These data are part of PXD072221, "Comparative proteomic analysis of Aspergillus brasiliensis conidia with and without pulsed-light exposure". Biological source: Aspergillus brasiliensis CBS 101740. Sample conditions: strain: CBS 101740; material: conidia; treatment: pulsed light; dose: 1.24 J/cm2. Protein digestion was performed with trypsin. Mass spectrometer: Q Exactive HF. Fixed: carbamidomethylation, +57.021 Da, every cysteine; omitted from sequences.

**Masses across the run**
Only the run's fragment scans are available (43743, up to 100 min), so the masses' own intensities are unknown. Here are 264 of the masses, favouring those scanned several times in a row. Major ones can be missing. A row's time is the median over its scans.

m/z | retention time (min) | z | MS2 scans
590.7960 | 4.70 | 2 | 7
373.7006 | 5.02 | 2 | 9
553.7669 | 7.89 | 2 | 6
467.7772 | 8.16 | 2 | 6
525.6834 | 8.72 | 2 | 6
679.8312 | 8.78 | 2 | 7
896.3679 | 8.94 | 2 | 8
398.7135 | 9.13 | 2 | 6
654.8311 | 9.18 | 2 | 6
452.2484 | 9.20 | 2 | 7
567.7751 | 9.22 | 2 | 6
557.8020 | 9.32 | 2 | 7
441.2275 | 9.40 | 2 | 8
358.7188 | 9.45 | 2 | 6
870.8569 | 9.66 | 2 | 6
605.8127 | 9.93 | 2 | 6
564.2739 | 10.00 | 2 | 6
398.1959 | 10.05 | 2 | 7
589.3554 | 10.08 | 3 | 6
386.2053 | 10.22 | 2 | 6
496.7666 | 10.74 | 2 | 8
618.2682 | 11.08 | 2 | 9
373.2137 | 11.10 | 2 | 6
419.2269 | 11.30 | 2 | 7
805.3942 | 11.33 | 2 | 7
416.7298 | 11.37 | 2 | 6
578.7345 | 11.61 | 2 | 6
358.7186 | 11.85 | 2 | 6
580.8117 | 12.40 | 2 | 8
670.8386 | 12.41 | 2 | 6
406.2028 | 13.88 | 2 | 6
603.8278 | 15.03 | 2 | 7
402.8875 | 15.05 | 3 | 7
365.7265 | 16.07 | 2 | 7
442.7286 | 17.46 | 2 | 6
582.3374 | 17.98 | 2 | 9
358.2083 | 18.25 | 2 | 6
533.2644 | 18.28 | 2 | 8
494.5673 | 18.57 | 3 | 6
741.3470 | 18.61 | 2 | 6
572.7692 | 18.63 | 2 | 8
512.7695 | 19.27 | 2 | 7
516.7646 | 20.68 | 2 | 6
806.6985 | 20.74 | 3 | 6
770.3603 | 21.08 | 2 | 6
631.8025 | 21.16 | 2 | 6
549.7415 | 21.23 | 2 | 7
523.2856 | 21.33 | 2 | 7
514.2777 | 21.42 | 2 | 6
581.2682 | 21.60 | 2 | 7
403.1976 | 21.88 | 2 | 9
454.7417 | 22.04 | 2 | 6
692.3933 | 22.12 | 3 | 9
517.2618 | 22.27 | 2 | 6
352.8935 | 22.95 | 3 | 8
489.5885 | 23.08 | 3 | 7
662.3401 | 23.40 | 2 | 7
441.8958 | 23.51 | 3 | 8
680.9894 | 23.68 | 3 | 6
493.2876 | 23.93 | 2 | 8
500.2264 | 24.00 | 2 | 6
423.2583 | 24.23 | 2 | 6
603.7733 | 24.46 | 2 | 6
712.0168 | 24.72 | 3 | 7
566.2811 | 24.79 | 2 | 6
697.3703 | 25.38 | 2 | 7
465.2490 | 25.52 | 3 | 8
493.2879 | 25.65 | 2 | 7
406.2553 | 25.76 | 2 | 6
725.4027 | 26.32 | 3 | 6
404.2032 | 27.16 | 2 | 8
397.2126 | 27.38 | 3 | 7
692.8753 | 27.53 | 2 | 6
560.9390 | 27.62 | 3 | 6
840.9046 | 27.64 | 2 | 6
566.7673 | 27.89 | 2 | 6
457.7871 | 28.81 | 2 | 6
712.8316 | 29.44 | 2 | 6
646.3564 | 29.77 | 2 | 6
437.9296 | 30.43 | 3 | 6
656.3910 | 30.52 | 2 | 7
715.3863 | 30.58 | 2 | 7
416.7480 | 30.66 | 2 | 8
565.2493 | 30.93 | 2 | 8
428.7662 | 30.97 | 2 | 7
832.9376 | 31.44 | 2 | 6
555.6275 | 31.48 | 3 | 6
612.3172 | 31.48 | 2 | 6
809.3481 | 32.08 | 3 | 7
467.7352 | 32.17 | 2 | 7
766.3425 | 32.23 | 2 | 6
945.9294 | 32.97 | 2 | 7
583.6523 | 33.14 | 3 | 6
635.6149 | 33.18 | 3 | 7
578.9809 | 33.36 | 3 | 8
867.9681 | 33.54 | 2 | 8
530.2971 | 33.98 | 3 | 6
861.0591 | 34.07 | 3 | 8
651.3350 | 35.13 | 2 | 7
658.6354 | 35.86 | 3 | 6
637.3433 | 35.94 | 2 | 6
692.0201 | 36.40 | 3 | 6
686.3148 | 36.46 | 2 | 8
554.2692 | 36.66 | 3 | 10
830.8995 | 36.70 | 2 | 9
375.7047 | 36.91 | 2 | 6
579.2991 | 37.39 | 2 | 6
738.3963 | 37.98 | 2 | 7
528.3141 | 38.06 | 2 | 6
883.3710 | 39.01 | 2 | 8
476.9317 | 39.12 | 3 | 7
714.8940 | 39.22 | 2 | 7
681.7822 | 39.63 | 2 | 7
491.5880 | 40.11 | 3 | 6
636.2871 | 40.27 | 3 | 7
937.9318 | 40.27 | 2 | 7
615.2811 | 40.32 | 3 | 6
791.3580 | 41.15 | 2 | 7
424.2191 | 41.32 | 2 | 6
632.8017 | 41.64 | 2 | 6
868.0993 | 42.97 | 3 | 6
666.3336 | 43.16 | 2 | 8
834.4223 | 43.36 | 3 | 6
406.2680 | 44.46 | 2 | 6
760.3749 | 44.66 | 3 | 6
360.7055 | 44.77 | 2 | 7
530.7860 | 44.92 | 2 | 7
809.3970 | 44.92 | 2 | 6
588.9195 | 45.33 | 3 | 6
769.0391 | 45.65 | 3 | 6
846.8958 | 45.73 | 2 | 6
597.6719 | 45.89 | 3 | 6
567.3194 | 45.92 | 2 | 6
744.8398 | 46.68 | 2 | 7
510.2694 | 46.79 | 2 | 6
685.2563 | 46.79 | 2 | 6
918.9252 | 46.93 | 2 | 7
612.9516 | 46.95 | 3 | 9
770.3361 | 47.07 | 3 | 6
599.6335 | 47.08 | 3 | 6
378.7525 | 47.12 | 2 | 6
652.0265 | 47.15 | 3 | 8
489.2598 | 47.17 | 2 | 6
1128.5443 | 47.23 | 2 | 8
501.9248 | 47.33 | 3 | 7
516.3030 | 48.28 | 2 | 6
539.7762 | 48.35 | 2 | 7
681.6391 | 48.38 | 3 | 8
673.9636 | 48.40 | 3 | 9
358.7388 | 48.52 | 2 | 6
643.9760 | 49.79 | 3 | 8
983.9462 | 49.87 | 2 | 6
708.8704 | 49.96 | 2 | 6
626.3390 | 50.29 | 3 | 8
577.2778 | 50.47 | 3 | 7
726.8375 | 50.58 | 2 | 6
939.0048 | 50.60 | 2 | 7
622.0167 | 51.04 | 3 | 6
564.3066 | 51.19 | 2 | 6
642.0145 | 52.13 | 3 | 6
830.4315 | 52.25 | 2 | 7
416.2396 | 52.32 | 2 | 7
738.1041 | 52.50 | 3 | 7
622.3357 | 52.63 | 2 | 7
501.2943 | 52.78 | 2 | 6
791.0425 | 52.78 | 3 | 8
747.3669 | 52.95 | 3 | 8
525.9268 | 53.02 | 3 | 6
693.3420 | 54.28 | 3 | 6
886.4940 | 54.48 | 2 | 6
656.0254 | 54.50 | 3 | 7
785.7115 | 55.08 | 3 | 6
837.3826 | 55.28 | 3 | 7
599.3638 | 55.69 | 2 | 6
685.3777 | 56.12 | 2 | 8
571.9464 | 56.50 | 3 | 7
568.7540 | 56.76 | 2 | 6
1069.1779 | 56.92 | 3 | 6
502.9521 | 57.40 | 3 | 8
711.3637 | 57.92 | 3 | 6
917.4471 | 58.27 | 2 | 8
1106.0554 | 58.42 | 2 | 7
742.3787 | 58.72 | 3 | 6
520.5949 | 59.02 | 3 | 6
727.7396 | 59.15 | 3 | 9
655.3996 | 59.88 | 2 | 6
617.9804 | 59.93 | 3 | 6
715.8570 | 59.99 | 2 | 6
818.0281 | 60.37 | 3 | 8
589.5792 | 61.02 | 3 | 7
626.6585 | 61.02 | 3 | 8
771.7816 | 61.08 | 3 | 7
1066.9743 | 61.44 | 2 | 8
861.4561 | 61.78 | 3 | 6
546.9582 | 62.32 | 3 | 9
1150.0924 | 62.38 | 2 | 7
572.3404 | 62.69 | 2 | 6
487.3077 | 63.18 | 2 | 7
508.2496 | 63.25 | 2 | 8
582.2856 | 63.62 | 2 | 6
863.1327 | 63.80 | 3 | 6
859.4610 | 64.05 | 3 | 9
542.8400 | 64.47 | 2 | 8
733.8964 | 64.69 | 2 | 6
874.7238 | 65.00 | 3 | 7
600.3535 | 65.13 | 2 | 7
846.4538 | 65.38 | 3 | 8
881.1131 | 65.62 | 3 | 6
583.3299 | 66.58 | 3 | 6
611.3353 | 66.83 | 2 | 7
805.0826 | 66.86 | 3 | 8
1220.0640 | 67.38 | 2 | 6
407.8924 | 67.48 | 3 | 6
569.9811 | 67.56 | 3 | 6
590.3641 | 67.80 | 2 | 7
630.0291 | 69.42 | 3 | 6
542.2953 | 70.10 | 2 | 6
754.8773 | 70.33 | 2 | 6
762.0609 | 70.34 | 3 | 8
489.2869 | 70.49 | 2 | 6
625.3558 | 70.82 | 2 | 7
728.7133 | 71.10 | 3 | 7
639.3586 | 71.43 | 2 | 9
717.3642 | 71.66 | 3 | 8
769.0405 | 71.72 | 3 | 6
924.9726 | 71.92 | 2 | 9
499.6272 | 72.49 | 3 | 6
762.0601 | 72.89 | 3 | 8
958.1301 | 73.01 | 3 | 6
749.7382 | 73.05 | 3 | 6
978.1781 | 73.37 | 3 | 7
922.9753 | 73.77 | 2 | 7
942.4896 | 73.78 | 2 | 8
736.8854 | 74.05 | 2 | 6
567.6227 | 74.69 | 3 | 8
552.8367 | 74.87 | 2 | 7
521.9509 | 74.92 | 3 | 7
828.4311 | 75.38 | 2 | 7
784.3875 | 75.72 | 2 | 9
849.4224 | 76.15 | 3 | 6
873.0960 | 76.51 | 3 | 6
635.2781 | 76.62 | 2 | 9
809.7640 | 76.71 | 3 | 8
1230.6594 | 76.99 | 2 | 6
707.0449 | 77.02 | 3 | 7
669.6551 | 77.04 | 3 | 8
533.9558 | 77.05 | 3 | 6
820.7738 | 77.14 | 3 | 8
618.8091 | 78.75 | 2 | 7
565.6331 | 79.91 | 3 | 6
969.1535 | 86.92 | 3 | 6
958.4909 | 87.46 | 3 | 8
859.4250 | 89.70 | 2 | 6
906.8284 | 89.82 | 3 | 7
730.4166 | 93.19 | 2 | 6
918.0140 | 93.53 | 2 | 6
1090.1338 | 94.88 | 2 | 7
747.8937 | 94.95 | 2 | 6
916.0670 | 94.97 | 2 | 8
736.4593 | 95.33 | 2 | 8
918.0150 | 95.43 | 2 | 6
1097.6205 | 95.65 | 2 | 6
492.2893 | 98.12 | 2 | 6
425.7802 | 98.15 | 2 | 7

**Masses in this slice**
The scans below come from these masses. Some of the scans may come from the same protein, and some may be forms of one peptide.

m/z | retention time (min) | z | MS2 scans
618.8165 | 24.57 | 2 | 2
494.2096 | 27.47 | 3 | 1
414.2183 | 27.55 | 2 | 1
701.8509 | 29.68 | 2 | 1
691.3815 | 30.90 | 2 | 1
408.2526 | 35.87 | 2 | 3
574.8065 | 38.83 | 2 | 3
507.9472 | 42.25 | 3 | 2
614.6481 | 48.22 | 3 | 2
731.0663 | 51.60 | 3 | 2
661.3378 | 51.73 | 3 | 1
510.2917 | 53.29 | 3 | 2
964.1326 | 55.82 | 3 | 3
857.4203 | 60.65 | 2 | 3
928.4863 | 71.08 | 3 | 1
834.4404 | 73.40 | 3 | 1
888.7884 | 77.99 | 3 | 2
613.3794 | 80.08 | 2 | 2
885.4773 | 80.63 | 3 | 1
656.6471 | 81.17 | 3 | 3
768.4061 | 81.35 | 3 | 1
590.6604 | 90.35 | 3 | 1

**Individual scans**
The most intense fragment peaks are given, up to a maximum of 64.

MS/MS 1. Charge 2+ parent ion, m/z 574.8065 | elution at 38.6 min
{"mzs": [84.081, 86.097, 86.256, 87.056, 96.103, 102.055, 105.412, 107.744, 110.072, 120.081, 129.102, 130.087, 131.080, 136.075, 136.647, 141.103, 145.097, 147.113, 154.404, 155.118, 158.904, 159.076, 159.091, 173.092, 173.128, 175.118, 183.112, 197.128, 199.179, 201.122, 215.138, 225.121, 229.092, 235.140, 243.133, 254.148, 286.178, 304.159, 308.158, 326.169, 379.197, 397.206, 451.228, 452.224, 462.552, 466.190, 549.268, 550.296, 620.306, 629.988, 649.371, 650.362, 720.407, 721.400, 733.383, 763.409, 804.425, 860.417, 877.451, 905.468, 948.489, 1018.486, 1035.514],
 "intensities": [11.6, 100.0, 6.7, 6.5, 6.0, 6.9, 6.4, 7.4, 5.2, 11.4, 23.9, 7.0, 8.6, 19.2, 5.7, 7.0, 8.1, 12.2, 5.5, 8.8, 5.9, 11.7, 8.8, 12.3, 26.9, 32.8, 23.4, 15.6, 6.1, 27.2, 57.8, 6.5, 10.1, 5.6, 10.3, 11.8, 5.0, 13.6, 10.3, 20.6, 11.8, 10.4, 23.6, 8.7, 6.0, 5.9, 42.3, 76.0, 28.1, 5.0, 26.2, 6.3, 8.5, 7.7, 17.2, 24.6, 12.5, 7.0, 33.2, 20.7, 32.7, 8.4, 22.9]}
Peak annotations: immonium L/I 86.097, y4 550.296, y7 877.451, y1 175.118, y8 948.489, b2 201.122, a2 173.128, y5 649.371, y6 763.409, y3 451.228, b2-H2O 183.112, y9 1035.514, y2 304.159, b3-H2O 254.148, SA internal 159.076, immonium F 120.081, NN internal 229.092, SA-CO internal 131.080, y9-NH3 1018.486, y7-NH3 860.417, immonium E 102.055, immonium N 87.056
Proposed sequence: LSANNVVFER
Confidence: 99%
From: Aminopeptidase (ASPBRDRAFT_45582, A0A1L9UCC8)

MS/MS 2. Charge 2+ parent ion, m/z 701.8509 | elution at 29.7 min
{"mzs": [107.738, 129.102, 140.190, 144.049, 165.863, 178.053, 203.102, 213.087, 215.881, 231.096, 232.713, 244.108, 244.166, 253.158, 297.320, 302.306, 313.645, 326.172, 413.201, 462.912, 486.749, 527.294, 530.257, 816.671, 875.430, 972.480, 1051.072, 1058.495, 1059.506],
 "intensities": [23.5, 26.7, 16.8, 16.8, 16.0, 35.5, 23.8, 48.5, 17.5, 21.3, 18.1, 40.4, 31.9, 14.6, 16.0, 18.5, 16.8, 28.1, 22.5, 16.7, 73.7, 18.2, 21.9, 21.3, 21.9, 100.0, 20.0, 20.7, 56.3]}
Peak annotations: y9 972.480, y9++ 486.749, y10 1059.506, b2-H2O 213.087, y2 244.166, b3-H2O 326.172, y1-H2O 129.102, a2 203.102, b4-H2O 413.201, y8 875.430, y10++ 530.257, b2 231.096
Proposed sequence: ETISPGNGQQFPK
Confidence: 90%
From: peptidylprolyl isomerase (ASPBRDRAFT_36014, A0A1L9UYW4)

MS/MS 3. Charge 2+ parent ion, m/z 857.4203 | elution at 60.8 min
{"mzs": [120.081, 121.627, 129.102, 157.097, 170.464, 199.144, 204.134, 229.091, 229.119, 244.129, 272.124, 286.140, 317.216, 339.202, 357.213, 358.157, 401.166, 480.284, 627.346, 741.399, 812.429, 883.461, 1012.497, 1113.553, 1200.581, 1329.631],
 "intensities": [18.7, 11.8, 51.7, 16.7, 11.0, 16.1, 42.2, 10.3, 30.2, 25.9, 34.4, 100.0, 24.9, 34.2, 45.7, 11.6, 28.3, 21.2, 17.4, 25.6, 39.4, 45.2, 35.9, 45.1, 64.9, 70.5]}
Peak annotations: b3 286.140, y12 1329.631, y11 1200.581, y1-H2O 129.102, y8 883.461, y10 1113.553, y2 204.134, y7 812.429, y9 1012.497, DGV internal 272.124, b2 229.119, DGVE internal 401.166, y6 741.399, y3 317.216, y4 480.284, immonium F 120.081, y5 627.346, GV internal 157.097
Proposed sequence: IDGVESTEAANFYLGK
Confidence: 99%
From: Ribosomal protein L35Ae (ASPBRDRAFT_26215, A0A1L9UVP2)

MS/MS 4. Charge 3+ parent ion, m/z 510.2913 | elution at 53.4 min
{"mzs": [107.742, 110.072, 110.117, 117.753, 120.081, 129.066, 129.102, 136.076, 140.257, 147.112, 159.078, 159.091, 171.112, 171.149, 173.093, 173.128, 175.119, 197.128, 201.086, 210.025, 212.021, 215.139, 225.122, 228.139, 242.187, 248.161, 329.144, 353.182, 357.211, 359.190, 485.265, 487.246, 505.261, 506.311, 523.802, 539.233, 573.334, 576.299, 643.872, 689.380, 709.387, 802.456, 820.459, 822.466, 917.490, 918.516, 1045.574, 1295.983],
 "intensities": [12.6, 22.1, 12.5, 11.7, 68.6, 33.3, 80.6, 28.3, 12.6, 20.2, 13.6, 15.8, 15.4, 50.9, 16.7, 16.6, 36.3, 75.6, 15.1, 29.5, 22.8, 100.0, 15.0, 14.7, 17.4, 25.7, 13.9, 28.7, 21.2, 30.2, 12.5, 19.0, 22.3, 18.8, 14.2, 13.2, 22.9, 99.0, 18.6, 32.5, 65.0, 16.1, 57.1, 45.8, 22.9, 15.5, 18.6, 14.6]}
Peak annotations: a2 215.139, y5 576.299, y1-H2O 129.102, b7-H2O 709.387, b8-H2O 822.466, GA internal 129.066, y6 689.380, y3-NH3 359.190, b4-H2O 353.182, y2 248.161, y8 917.490, y4 505.261, IKD internal 357.211, y1 147.112, y4-H2O 487.246, y12++ 643.872, y9 1045.574, IK internal 242.187, AE-CO internal 173.093, y7 802.456, IG internal 171.112, AE internal 201.086, b2-H2O 225.122, AEQ internal 329.144
Proposed sequence: EIGAIKDLIAEQTK
Confidence: 99%
From: Coronin (ASPBRDRAFT_665186, A0A1L9UYF9)

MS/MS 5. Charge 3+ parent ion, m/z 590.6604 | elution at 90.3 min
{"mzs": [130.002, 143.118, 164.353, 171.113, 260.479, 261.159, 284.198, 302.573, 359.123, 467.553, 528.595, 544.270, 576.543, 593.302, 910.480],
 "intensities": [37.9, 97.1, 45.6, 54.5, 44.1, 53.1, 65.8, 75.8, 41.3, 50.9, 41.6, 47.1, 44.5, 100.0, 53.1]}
Peak annotations: y5 593.302, a2 143.118, b3 284.198, b2 171.113, LF internal 261.159, y8 910.480
Proposed sequence: AVLFLSDIFGLFNNAK selected as M+1
Confidence: 90%
From: Dienelactone hydrolase domain-containing protein (ASPBRDRAFT_40883, A0A1L9UNG7)

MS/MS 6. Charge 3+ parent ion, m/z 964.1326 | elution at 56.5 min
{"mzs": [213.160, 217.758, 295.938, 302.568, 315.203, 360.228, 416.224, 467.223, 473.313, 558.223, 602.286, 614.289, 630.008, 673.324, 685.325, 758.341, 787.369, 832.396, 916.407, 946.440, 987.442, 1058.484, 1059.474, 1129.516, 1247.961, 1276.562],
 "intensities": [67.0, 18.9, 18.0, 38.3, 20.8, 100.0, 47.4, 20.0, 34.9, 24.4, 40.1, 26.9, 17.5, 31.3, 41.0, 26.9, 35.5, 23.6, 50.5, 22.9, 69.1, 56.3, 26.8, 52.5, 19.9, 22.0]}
Peak annotations: b3 360.228, y10 987.442, b2 213.160, y11 1058.484, y12 1129.516, y9 916.407, y4 416.224, y6 602.286, y8 787.369, b4 473.313, y7 673.324, y13 1276.562
Proposed sequence: VIFLPAM[Oxidation]NQTVQQQM[Oxidation]AAAENAGEGPSR
Confidence: 90%
From: Band 7 domain-containing protein (ASPBRDRAFT_26418, A0A1L9UWD1)

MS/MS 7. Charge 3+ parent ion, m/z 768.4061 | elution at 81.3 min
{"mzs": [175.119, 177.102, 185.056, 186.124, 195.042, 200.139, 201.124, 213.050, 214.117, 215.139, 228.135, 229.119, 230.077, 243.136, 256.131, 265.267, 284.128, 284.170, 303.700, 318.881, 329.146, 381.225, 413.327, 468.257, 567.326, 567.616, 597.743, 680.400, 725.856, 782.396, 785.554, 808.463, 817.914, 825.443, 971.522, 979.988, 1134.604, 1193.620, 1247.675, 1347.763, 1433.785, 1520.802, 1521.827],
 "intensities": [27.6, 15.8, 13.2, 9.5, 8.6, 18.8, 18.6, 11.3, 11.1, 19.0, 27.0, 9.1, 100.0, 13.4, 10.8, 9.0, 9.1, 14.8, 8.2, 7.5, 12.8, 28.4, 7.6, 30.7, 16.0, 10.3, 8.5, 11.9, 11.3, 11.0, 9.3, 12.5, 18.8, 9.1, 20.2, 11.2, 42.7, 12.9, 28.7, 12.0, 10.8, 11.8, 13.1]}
Peak annotations: b2 230.077, y9 1134.604, y4 468.257, y10 1247.675, y3 381.225, NL internal 228.135, y8 971.522, NL-CO internal 200.139, LS internal 201.124, y5 567.326, y2 284.170, b3 329.146, y7 808.463, y6 680.400, y13 1520.802, b2-NH3 213.050, NV internal 214.117, y12 1433.785, NV-CO internal 186.124
Proposed sequence: DNVNLNLSSVIYYQIVSPHK
Confidence: 99%
From: Band 7 domain-containing protein (ASPBRDRAFT_26418, A0A1L9UWD1)

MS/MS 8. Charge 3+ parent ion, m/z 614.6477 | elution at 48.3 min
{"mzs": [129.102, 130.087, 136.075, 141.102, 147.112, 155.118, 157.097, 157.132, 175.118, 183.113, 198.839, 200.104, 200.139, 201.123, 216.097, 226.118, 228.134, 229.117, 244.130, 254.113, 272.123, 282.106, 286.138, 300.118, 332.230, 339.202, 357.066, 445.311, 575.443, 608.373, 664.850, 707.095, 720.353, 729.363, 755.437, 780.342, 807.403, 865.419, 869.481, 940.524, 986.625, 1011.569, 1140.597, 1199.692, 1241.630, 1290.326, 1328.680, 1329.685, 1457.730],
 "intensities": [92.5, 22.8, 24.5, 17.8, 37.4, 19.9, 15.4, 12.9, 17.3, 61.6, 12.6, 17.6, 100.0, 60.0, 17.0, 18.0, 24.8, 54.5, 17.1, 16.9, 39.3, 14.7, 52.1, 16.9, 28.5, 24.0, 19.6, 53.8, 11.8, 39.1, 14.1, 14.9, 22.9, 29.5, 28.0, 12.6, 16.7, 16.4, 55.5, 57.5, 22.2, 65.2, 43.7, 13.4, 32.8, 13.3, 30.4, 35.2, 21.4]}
Relative to scan 3, the neutral mass is about 128.10 Da heavier. Shared peaks include scan 3's b2 and b3. Shifted by that mass: scan 3's y2 to 332.230 (y3 here), y3 to 445.311 (y4 here), y4 to 608.373 (y5 here), y5 to 755.437 (y6 here), y6 to 869.481 (y7 here).
Peak annotations: y1-H2O 129.102, y9 1011.569, a2 201.123, y8 940.524, y7 869.481, b2 229.117, y4 445.311, b3 286.138, y10 1140.597, DGV internal 272.123, y5 608.373, y1 147.112, y12 M+1 1329.685, y11 1241.630, y12 1328.680, y13++ 729.363, y3 332.230, y6 755.437, immonium Y 136.075, y13-H2O++ 720.353, y1-NH3 130.087, y13 1457.730, y15++ 807.403, GV internal 157.097, y12++ 664.850
Proposed sequence: IDGVESTEAANFYLGKK
Confidence: 99%
From: Ribosomal protein L35Ae (ASPBRDRAFT_26215, A0A1L9UVP2)

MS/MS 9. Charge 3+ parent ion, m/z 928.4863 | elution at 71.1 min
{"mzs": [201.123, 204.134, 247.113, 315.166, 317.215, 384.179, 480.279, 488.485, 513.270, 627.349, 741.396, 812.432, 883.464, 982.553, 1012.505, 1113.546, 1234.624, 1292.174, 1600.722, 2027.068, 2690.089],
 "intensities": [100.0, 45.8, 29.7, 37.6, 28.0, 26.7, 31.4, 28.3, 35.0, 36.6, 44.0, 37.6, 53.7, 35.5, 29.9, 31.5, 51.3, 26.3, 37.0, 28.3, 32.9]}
Peak annotations: b2 201.123, y8 883.464, y2 204.134, y6 741.396, b3 315.166, y7 812.432, y15 1600.722, y5 627.349, y10 1113.546, y4 480.279, y9 1012.505, y3 317.215
Proposed sequence: TVNPNTSLIKIDGVESTEAANFYLGK selected as M+2
Confidence: 75%
Alternative assignments: TVNPN[Deamidated]TSLIKIDGVESTEAANFYLGK selected as M+1 (prob. 15%)
From: Ribosomal protein L35Ae (ASPBRDRAFT_26215, A0A1L9UVP2)

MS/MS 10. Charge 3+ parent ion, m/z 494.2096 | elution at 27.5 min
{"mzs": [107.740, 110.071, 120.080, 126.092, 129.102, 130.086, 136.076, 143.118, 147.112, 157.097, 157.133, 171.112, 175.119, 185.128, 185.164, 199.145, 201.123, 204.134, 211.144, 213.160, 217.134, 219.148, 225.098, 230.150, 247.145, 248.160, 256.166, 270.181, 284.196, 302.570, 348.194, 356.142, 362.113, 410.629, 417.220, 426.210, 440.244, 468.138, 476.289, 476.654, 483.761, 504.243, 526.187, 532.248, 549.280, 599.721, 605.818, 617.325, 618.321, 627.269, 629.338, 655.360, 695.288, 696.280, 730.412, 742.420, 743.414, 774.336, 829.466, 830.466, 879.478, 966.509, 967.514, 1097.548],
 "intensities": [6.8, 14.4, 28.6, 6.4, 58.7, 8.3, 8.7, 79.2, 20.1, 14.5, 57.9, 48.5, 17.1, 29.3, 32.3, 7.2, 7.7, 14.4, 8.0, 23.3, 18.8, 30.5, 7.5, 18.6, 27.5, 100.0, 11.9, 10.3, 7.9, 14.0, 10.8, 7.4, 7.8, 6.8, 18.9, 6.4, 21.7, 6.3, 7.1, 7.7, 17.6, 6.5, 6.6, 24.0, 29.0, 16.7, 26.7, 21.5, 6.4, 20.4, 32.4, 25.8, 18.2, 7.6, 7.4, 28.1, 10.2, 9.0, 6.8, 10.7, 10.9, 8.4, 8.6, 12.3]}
Peak annotations: no ion series assigned
Proposed sequence: no confident match
Part of the spectrum fits: AVVLMSHLGRPDGK [z=3] - y1 147.112, b2 171.112, y2 204.134, b3 270.181, y6 629.338, y7 742.420, y8 879.478, y9 966.509, y10 1097.548

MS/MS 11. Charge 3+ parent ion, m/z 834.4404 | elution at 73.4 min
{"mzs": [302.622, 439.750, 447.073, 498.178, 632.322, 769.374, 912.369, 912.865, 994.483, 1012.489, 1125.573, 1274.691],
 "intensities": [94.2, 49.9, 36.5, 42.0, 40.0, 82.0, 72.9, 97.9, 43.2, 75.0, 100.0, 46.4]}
Peak annotations: y11 1125.573, y7 769.374, y10 1012.489, b8++ 439.750, y10-H2O 994.483, b12++ 632.322
Proposed sequence: IGHVLFNPAAENILATASGDYTVK
Confidence: 60%
Alternative assignments: none of these (prob. 40%)
From: Coronin (ASPBRDRAFT_665186, A0A1L9UYF9), if the peptide is right

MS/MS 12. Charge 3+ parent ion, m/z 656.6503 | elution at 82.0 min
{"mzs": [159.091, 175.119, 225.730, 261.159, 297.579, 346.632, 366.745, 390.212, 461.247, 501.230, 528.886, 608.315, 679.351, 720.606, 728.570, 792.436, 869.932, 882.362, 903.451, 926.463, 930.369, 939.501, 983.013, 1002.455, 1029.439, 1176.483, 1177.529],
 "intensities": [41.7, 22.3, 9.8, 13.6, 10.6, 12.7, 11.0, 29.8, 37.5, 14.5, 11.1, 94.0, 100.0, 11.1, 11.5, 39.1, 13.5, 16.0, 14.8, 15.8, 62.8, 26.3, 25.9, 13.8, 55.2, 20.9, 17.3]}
Peak annotations: y6 679.351, y5 608.315, b8 930.369, b9 1029.439, immonium W 159.091, y7 792.436, y4 461.247, y3 390.212, y8 939.501, y1 175.119, FL internal 261.159
Proposed sequence: FSDGHWEAVFLAFASQR
Confidence: 99%
From: Uncharacterized protein (ASPBRDRAFT_113811, A0A1L9V2W0)

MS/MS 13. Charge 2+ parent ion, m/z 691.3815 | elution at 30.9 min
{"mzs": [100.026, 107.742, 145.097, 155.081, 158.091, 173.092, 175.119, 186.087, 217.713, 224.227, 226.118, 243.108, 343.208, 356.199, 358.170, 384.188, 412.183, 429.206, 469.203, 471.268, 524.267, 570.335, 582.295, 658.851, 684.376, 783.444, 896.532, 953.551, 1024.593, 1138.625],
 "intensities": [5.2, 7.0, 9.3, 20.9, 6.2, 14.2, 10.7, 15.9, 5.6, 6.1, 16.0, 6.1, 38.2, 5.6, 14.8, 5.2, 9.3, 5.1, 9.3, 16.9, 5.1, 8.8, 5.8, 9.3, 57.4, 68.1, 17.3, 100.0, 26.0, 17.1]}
Peak annotations: y9 953.551, y7 783.444, y6 684.376, y3 343.208, y10 1024.593, b2-H2O 155.081, y8 896.532, y11 1138.625, y4 471.268, b3-H2O 226.118, AN internal 186.087, b4 358.170, b2 173.092, y1 175.119, b5-NH3 412.183, b6-NH3 469.203, a2 145.097, y5 570.335, y1-NH3 158.091, NAG internal 243.108, b5 429.206
Proposed sequence: ATANAGLVNVQPAR
Confidence: 99%
From: Band 7 domain-containing protein (ASPBRDRAFT_26418, A0A1L9UWD1)

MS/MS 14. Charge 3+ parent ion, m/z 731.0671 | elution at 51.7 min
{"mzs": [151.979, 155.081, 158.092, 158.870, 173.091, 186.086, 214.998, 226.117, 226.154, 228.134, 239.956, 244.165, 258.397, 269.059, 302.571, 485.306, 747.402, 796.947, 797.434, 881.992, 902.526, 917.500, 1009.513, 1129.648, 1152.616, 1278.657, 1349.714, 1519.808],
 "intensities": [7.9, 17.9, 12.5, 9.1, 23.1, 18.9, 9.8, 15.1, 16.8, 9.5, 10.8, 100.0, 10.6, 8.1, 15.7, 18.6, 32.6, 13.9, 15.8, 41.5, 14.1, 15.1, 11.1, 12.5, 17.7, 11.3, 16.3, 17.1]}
Peak annotations: y2 244.165, y16++ 881.992, y13++ 747.402, b2 173.091, AN internal 186.086, y4 485.306, b2-H2O 155.081, y10 1152.616, y2-H2O 226.154, y17++ 917.500, b3-H2O 226.117, y14++ 796.947, AN-CO internal 158.092, VQ internal 228.134
Proposed sequence: ATANAGLVNVQPARLDDLQPK
Confidence: 90%
From: Band 7 domain-containing protein (ASPBRDRAFT_26418, A0A1L9UWD1)

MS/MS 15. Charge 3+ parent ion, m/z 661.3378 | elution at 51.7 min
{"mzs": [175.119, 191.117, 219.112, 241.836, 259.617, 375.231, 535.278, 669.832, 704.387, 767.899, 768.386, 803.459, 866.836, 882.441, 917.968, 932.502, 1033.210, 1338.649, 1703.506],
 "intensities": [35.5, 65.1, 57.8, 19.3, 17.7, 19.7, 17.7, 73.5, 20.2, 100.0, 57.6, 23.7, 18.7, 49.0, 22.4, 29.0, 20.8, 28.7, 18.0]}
Peak annotations: y14++ 767.899, y12++ 669.832, a2 191.117, b2 219.112, y17++ 882.441, y1 175.119, y8 932.502, y12 1338.649, y7 803.459, y18++ 917.968, y6 704.387, y3 375.231, y9++ 535.278
Proposed sequence: FAAGTPVGPDHEVTLDSLR
Confidence: 99%
From: Glutamate synthase [NADH] (ASPBRDRAFT_195651, A0A1L9UMR5)

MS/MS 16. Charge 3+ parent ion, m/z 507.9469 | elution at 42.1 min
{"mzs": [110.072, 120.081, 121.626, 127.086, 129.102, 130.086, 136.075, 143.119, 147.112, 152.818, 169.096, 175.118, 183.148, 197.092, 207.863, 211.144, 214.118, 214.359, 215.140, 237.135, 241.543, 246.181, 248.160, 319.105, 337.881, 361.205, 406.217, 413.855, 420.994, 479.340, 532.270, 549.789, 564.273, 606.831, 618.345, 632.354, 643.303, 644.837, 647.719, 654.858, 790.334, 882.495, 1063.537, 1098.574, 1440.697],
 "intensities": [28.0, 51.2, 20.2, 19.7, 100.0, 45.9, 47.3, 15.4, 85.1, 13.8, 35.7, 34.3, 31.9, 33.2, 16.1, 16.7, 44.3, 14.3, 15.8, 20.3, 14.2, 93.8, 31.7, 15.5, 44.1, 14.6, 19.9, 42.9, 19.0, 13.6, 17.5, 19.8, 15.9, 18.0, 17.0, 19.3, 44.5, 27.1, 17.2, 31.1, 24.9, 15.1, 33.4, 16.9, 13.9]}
Peak annotations: y1-H2O 129.102, y2 246.181, y1 147.112, y1-NH3 130.086, b2 214.118, b2-NH3 197.092, y12++ 654.858, immonium H 110.072, y10++ 549.789, y6 632.354, y10 1098.574, PLSEH internal 564.273, y8 882.495, y3 361.205
Proposed sequence: VNPLSEHLTAVDVK
Confidence: 99%
From: Band 7 domain-containing protein (ASPBRDRAFT_26418, A0A1L9UWD1)

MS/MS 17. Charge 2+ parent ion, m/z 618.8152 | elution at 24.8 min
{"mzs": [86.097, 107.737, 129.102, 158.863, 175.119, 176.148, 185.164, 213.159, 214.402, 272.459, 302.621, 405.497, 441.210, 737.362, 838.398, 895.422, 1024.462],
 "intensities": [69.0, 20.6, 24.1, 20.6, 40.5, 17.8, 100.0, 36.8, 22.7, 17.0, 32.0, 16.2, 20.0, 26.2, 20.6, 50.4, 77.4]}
Peak annotations: a2 185.164, y9 1024.462, immonium L/I 86.097, y8 895.422, y1 175.119, b2 213.159, y6 737.362, y7 838.398
Proposed sequence: IVEGTTGEQFR
Confidence: 99%
From: Hydantoinase B/oxoprolinase domain-containing protein (ASPBRDRAFT_173442, A0A1L9UNB9)

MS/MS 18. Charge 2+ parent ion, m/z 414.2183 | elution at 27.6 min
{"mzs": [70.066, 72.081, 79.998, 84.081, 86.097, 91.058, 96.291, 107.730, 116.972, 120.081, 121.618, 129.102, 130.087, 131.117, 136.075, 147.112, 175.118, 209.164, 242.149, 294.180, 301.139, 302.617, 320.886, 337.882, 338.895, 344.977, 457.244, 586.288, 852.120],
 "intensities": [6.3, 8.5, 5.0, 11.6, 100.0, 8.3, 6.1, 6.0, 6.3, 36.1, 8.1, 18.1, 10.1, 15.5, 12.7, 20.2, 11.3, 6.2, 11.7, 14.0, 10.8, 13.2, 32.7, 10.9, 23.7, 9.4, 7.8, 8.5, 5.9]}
Peak annotations: immonium F 120.081, y1 147.112, y1-H2O 129.102, y2 294.180, immonium Y 136.075, b3 242.149, immonium K-NH3 84.081, y1-NH3 130.087, immonium V 72.081, y4 586.288, y3 457.244
Proposed sequence: AAVEYFK
Confidence: 98%
From: Alpha-glucuronidase (aguA, A0A1L9V053)

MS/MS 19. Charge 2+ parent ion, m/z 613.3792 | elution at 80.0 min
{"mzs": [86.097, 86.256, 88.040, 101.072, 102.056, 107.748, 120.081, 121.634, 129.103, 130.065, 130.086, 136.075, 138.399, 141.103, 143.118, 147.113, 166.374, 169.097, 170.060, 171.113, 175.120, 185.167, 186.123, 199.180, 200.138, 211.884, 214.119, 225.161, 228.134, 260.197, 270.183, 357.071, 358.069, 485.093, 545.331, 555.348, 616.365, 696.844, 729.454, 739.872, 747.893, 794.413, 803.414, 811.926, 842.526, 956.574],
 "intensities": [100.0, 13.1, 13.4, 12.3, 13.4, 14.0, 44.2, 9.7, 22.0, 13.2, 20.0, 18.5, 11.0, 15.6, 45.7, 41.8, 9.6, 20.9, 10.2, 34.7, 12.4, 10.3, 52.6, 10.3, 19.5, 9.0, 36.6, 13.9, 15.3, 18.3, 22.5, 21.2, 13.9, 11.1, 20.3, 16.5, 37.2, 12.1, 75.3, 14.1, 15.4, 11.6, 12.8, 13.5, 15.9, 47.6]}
Peak annotations: immonium L/I 86.097, y7 729.454, VN-CO internal 186.123, y9 956.574, a2 143.118, y1 147.113, y6 616.365, VN internal 214.119, b2 171.113, b3 270.183, y1-H2O 129.103, y5 545.331, y1-NH3 130.086, NI-CO internal 200.138, y2 260.197, y8 842.526, NI internal 228.134, immonium E 102.056
Proposed sequence: GLVNILAGEVLK
Confidence: 99%
From: Uncharacterized protein (ASPBRDRAFT_113811, A0A1L9V2W0)

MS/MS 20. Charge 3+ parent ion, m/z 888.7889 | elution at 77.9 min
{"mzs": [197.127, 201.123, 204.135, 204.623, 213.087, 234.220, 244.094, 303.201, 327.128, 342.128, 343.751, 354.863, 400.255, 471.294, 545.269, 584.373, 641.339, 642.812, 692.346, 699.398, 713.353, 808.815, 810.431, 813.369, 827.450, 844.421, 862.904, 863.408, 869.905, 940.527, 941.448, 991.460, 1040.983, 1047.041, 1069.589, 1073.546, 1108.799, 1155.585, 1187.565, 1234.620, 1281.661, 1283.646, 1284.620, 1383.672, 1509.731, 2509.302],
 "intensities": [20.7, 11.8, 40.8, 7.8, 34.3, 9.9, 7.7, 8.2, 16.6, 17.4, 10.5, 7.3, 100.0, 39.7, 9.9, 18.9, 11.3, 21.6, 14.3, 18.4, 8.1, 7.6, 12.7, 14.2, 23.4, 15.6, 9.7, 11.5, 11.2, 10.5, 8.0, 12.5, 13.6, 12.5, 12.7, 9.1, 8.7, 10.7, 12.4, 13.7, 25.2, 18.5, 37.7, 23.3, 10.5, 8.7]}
Peak annotations: y4 400.255, y2 204.135, y5 471.294, PD internal 213.087, y12 1281.661, y8 827.450, b12 1383.672, b2 197.127, y6 584.373, y7 699.398, PDE internal 342.128, PDN internal 327.128, b12++ 692.346, y22++ 1234.620, b18++ 1040.983, y8-NH3 810.431, y10 1069.589, b15++ M+1 863.408, y12++ 641.339, b10 1155.585, b15++ 862.904, y3 303.201, QD internal 244.094
Proposed sequence: VPDNFTLRPDLDPDEIQDIAPVGK
Confidence: 99%
From: Coronin (ASPBRDRAFT_665186, A0A1L9UYF9)

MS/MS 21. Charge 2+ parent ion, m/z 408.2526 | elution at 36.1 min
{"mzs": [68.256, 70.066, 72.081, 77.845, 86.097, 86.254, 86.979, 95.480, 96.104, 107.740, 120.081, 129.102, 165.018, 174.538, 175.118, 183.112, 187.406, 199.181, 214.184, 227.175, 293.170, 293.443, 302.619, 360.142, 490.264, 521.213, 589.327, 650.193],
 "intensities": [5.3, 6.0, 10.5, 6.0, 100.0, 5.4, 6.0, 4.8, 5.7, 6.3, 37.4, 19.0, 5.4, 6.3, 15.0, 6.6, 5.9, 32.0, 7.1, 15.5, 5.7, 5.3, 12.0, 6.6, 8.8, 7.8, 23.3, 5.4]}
Peak annotations: immonium L/I 86.097, a2 199.181, y5 589.327, b2 227.175, y1 175.118, immonium V 72.081, y4 490.264
Proposed sequence: ILVLSDR
Confidence: 85%
Alternative assignments: none of these (prob. 15%)
From: Glutamate synthase [NADH] (ASPBRDRAFT_195651, A0A1L9UMR5)

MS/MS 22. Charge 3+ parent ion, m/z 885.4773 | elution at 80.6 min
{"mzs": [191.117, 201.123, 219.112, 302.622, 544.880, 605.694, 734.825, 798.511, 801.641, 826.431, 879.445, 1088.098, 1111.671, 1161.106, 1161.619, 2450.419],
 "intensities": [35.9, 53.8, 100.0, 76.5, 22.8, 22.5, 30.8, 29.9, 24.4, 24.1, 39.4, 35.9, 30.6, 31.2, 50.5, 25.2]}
Peak annotations: b2 219.112, VT internal 201.123, y21++ 1161.619, y20++ 1088.098, a2 191.117, y10 1111.671, y7 798.511
Proposed sequence: FAIFDGN[Deamidated]VTGEYVKLEAPTLIVQK selected as M+1
Confidence: 60%
Alternative assignments: none of these (prob. 40%)
From: Activator of Hsp90 ATPase AHSA1-like N-terminal domain-containing protein (ASPBRDRAFT_127190, A0A1L9UH62), if the peptide is right

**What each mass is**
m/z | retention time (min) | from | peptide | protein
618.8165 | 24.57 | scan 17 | IVEGTTGEQFR | Hydantoinase B/oxoprolinase domain-containing protein (A0A1L9UNB9)
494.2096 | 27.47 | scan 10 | unknown | -
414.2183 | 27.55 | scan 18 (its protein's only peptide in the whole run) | AAVEYFK | aguA (rests on one peptide)
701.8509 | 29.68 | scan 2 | ETISPGNGQQFPK | peptidylprolyl isomerase (A0A1L9UYW4)
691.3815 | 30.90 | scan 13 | ATANAGLVNVQPAR | Band 7 domain-containing protein (A0A1L9UWD1)
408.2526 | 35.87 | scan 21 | ILVLSDR | Glutamate synthase [NADH] (A0A1L9UMR5)
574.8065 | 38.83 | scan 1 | LSANNVVFER | Aminopeptidase (A0A1L9UCC8)
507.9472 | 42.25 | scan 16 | VNPLSEHLTAVDVK | Band 7 domain-containing protein (A0A1L9UWD1)
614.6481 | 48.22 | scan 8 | IDGVESTEAANFYLGKK | Ribosomal protein L35Ae (A0A1L9UVP2)
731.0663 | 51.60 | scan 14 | ATANAGLVNVQPARLDDLQPK | Band 7 domain-containing protein (A0A1L9UWD1)
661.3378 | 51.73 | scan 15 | FAAGTPVGPDHEVTLDSLR | Glutamate synthase [NADH] (A0A1L9UMR5)
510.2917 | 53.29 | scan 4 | EIGAIKDLIAEQTK | Coronin (A0A1L9UYF9)
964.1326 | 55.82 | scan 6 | VIFLPAM[Oxidation]NQTVQQQM[Oxidation]AAAENAGEGPSR | Band 7 domain-containing protein (A0A1L9UWD1)
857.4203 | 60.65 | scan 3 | IDGVESTEAANFYLGK | Ribosomal protein L35Ae (A0A1L9UVP2)
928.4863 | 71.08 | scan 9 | TVNPNTSLIKIDGVESTEAANFYLGK selected as M+2 (uncertain) | Ribosomal protein L35Ae (A0A1L9UVP2)
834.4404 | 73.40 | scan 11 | IGHVLFNPAAENILATASGDYTVK (uncertain) | Coronin (A0A1L9UYF9), if the peptide is right
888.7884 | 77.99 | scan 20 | VPDNFTLRPDLDPDEIQDIAPVGK | Coronin (A0A1L9UYF9)
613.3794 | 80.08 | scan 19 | GLVNILAGEVLK | Uncharacterized protein (A0A1L9V2W0)
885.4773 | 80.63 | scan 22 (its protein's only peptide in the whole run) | FAIFDGN[Deamidated]VTGEYVKLEAPTLIVQK selected as M+1 (uncertain) | Activator of Hsp90 ATPase AHSA1-like N-terminal domain-containing protein (A0A1L9UH62), if the peptide is right (rests on one peptide)
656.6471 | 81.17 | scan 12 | FSDGHWEAVFLAFASQR | Uncharacterized protein (A0A1L9V2W0)
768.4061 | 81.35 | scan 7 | DNVNLNLSSVIYYQIVSPHK | Band 7 domain-containing protein (A0A1L9UWD1)
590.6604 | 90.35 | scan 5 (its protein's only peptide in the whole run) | AVLFLSDIFGLFNNAK selected as M+1 | Dienelactone hydrolase domain-containing protein (A0A1L9UNG7) (rests on one peptide)

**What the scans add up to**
- Scans 3, 8 and 9: 3 peptides of Ribosomal protein L35Ae (ASPBRDRAFT_26215, A0A1L9UVP2). These scans cover residues 24-50 of its 109 residues.
- Scans 4 and 20: 2 peptides of Coronin (ASPBRDRAFT_665186, A0A1L9UYF9). These scans cover residues 111-134 and 558-571 of its 595 residues. Scan 11 may belong here too.
- Scans 6, 7, 13, 14 and 16: 5 peptides of Band 7 domain-containing protein (ASPBRDRAFT_26418, A0A1L9UWD1). These scans cover residues 24-44, 117-130, 145-164 and 299-325 of its 345 residues.
- Scans 12 and 19: 2 peptides of Uncharacterized protein (ASPBRDRAFT_113811, A0A1L9V2W0). These scans cover residues 122-133 and 199-215 of its 240 residues.
- Scans 15 and 21: 2 peptides of Glutamate synthase [NADH] (ASPBRDRAFT_195651, A0A1L9UMR5). These scans cover residues 678-684 and 1825-1843 of its 2126 residues.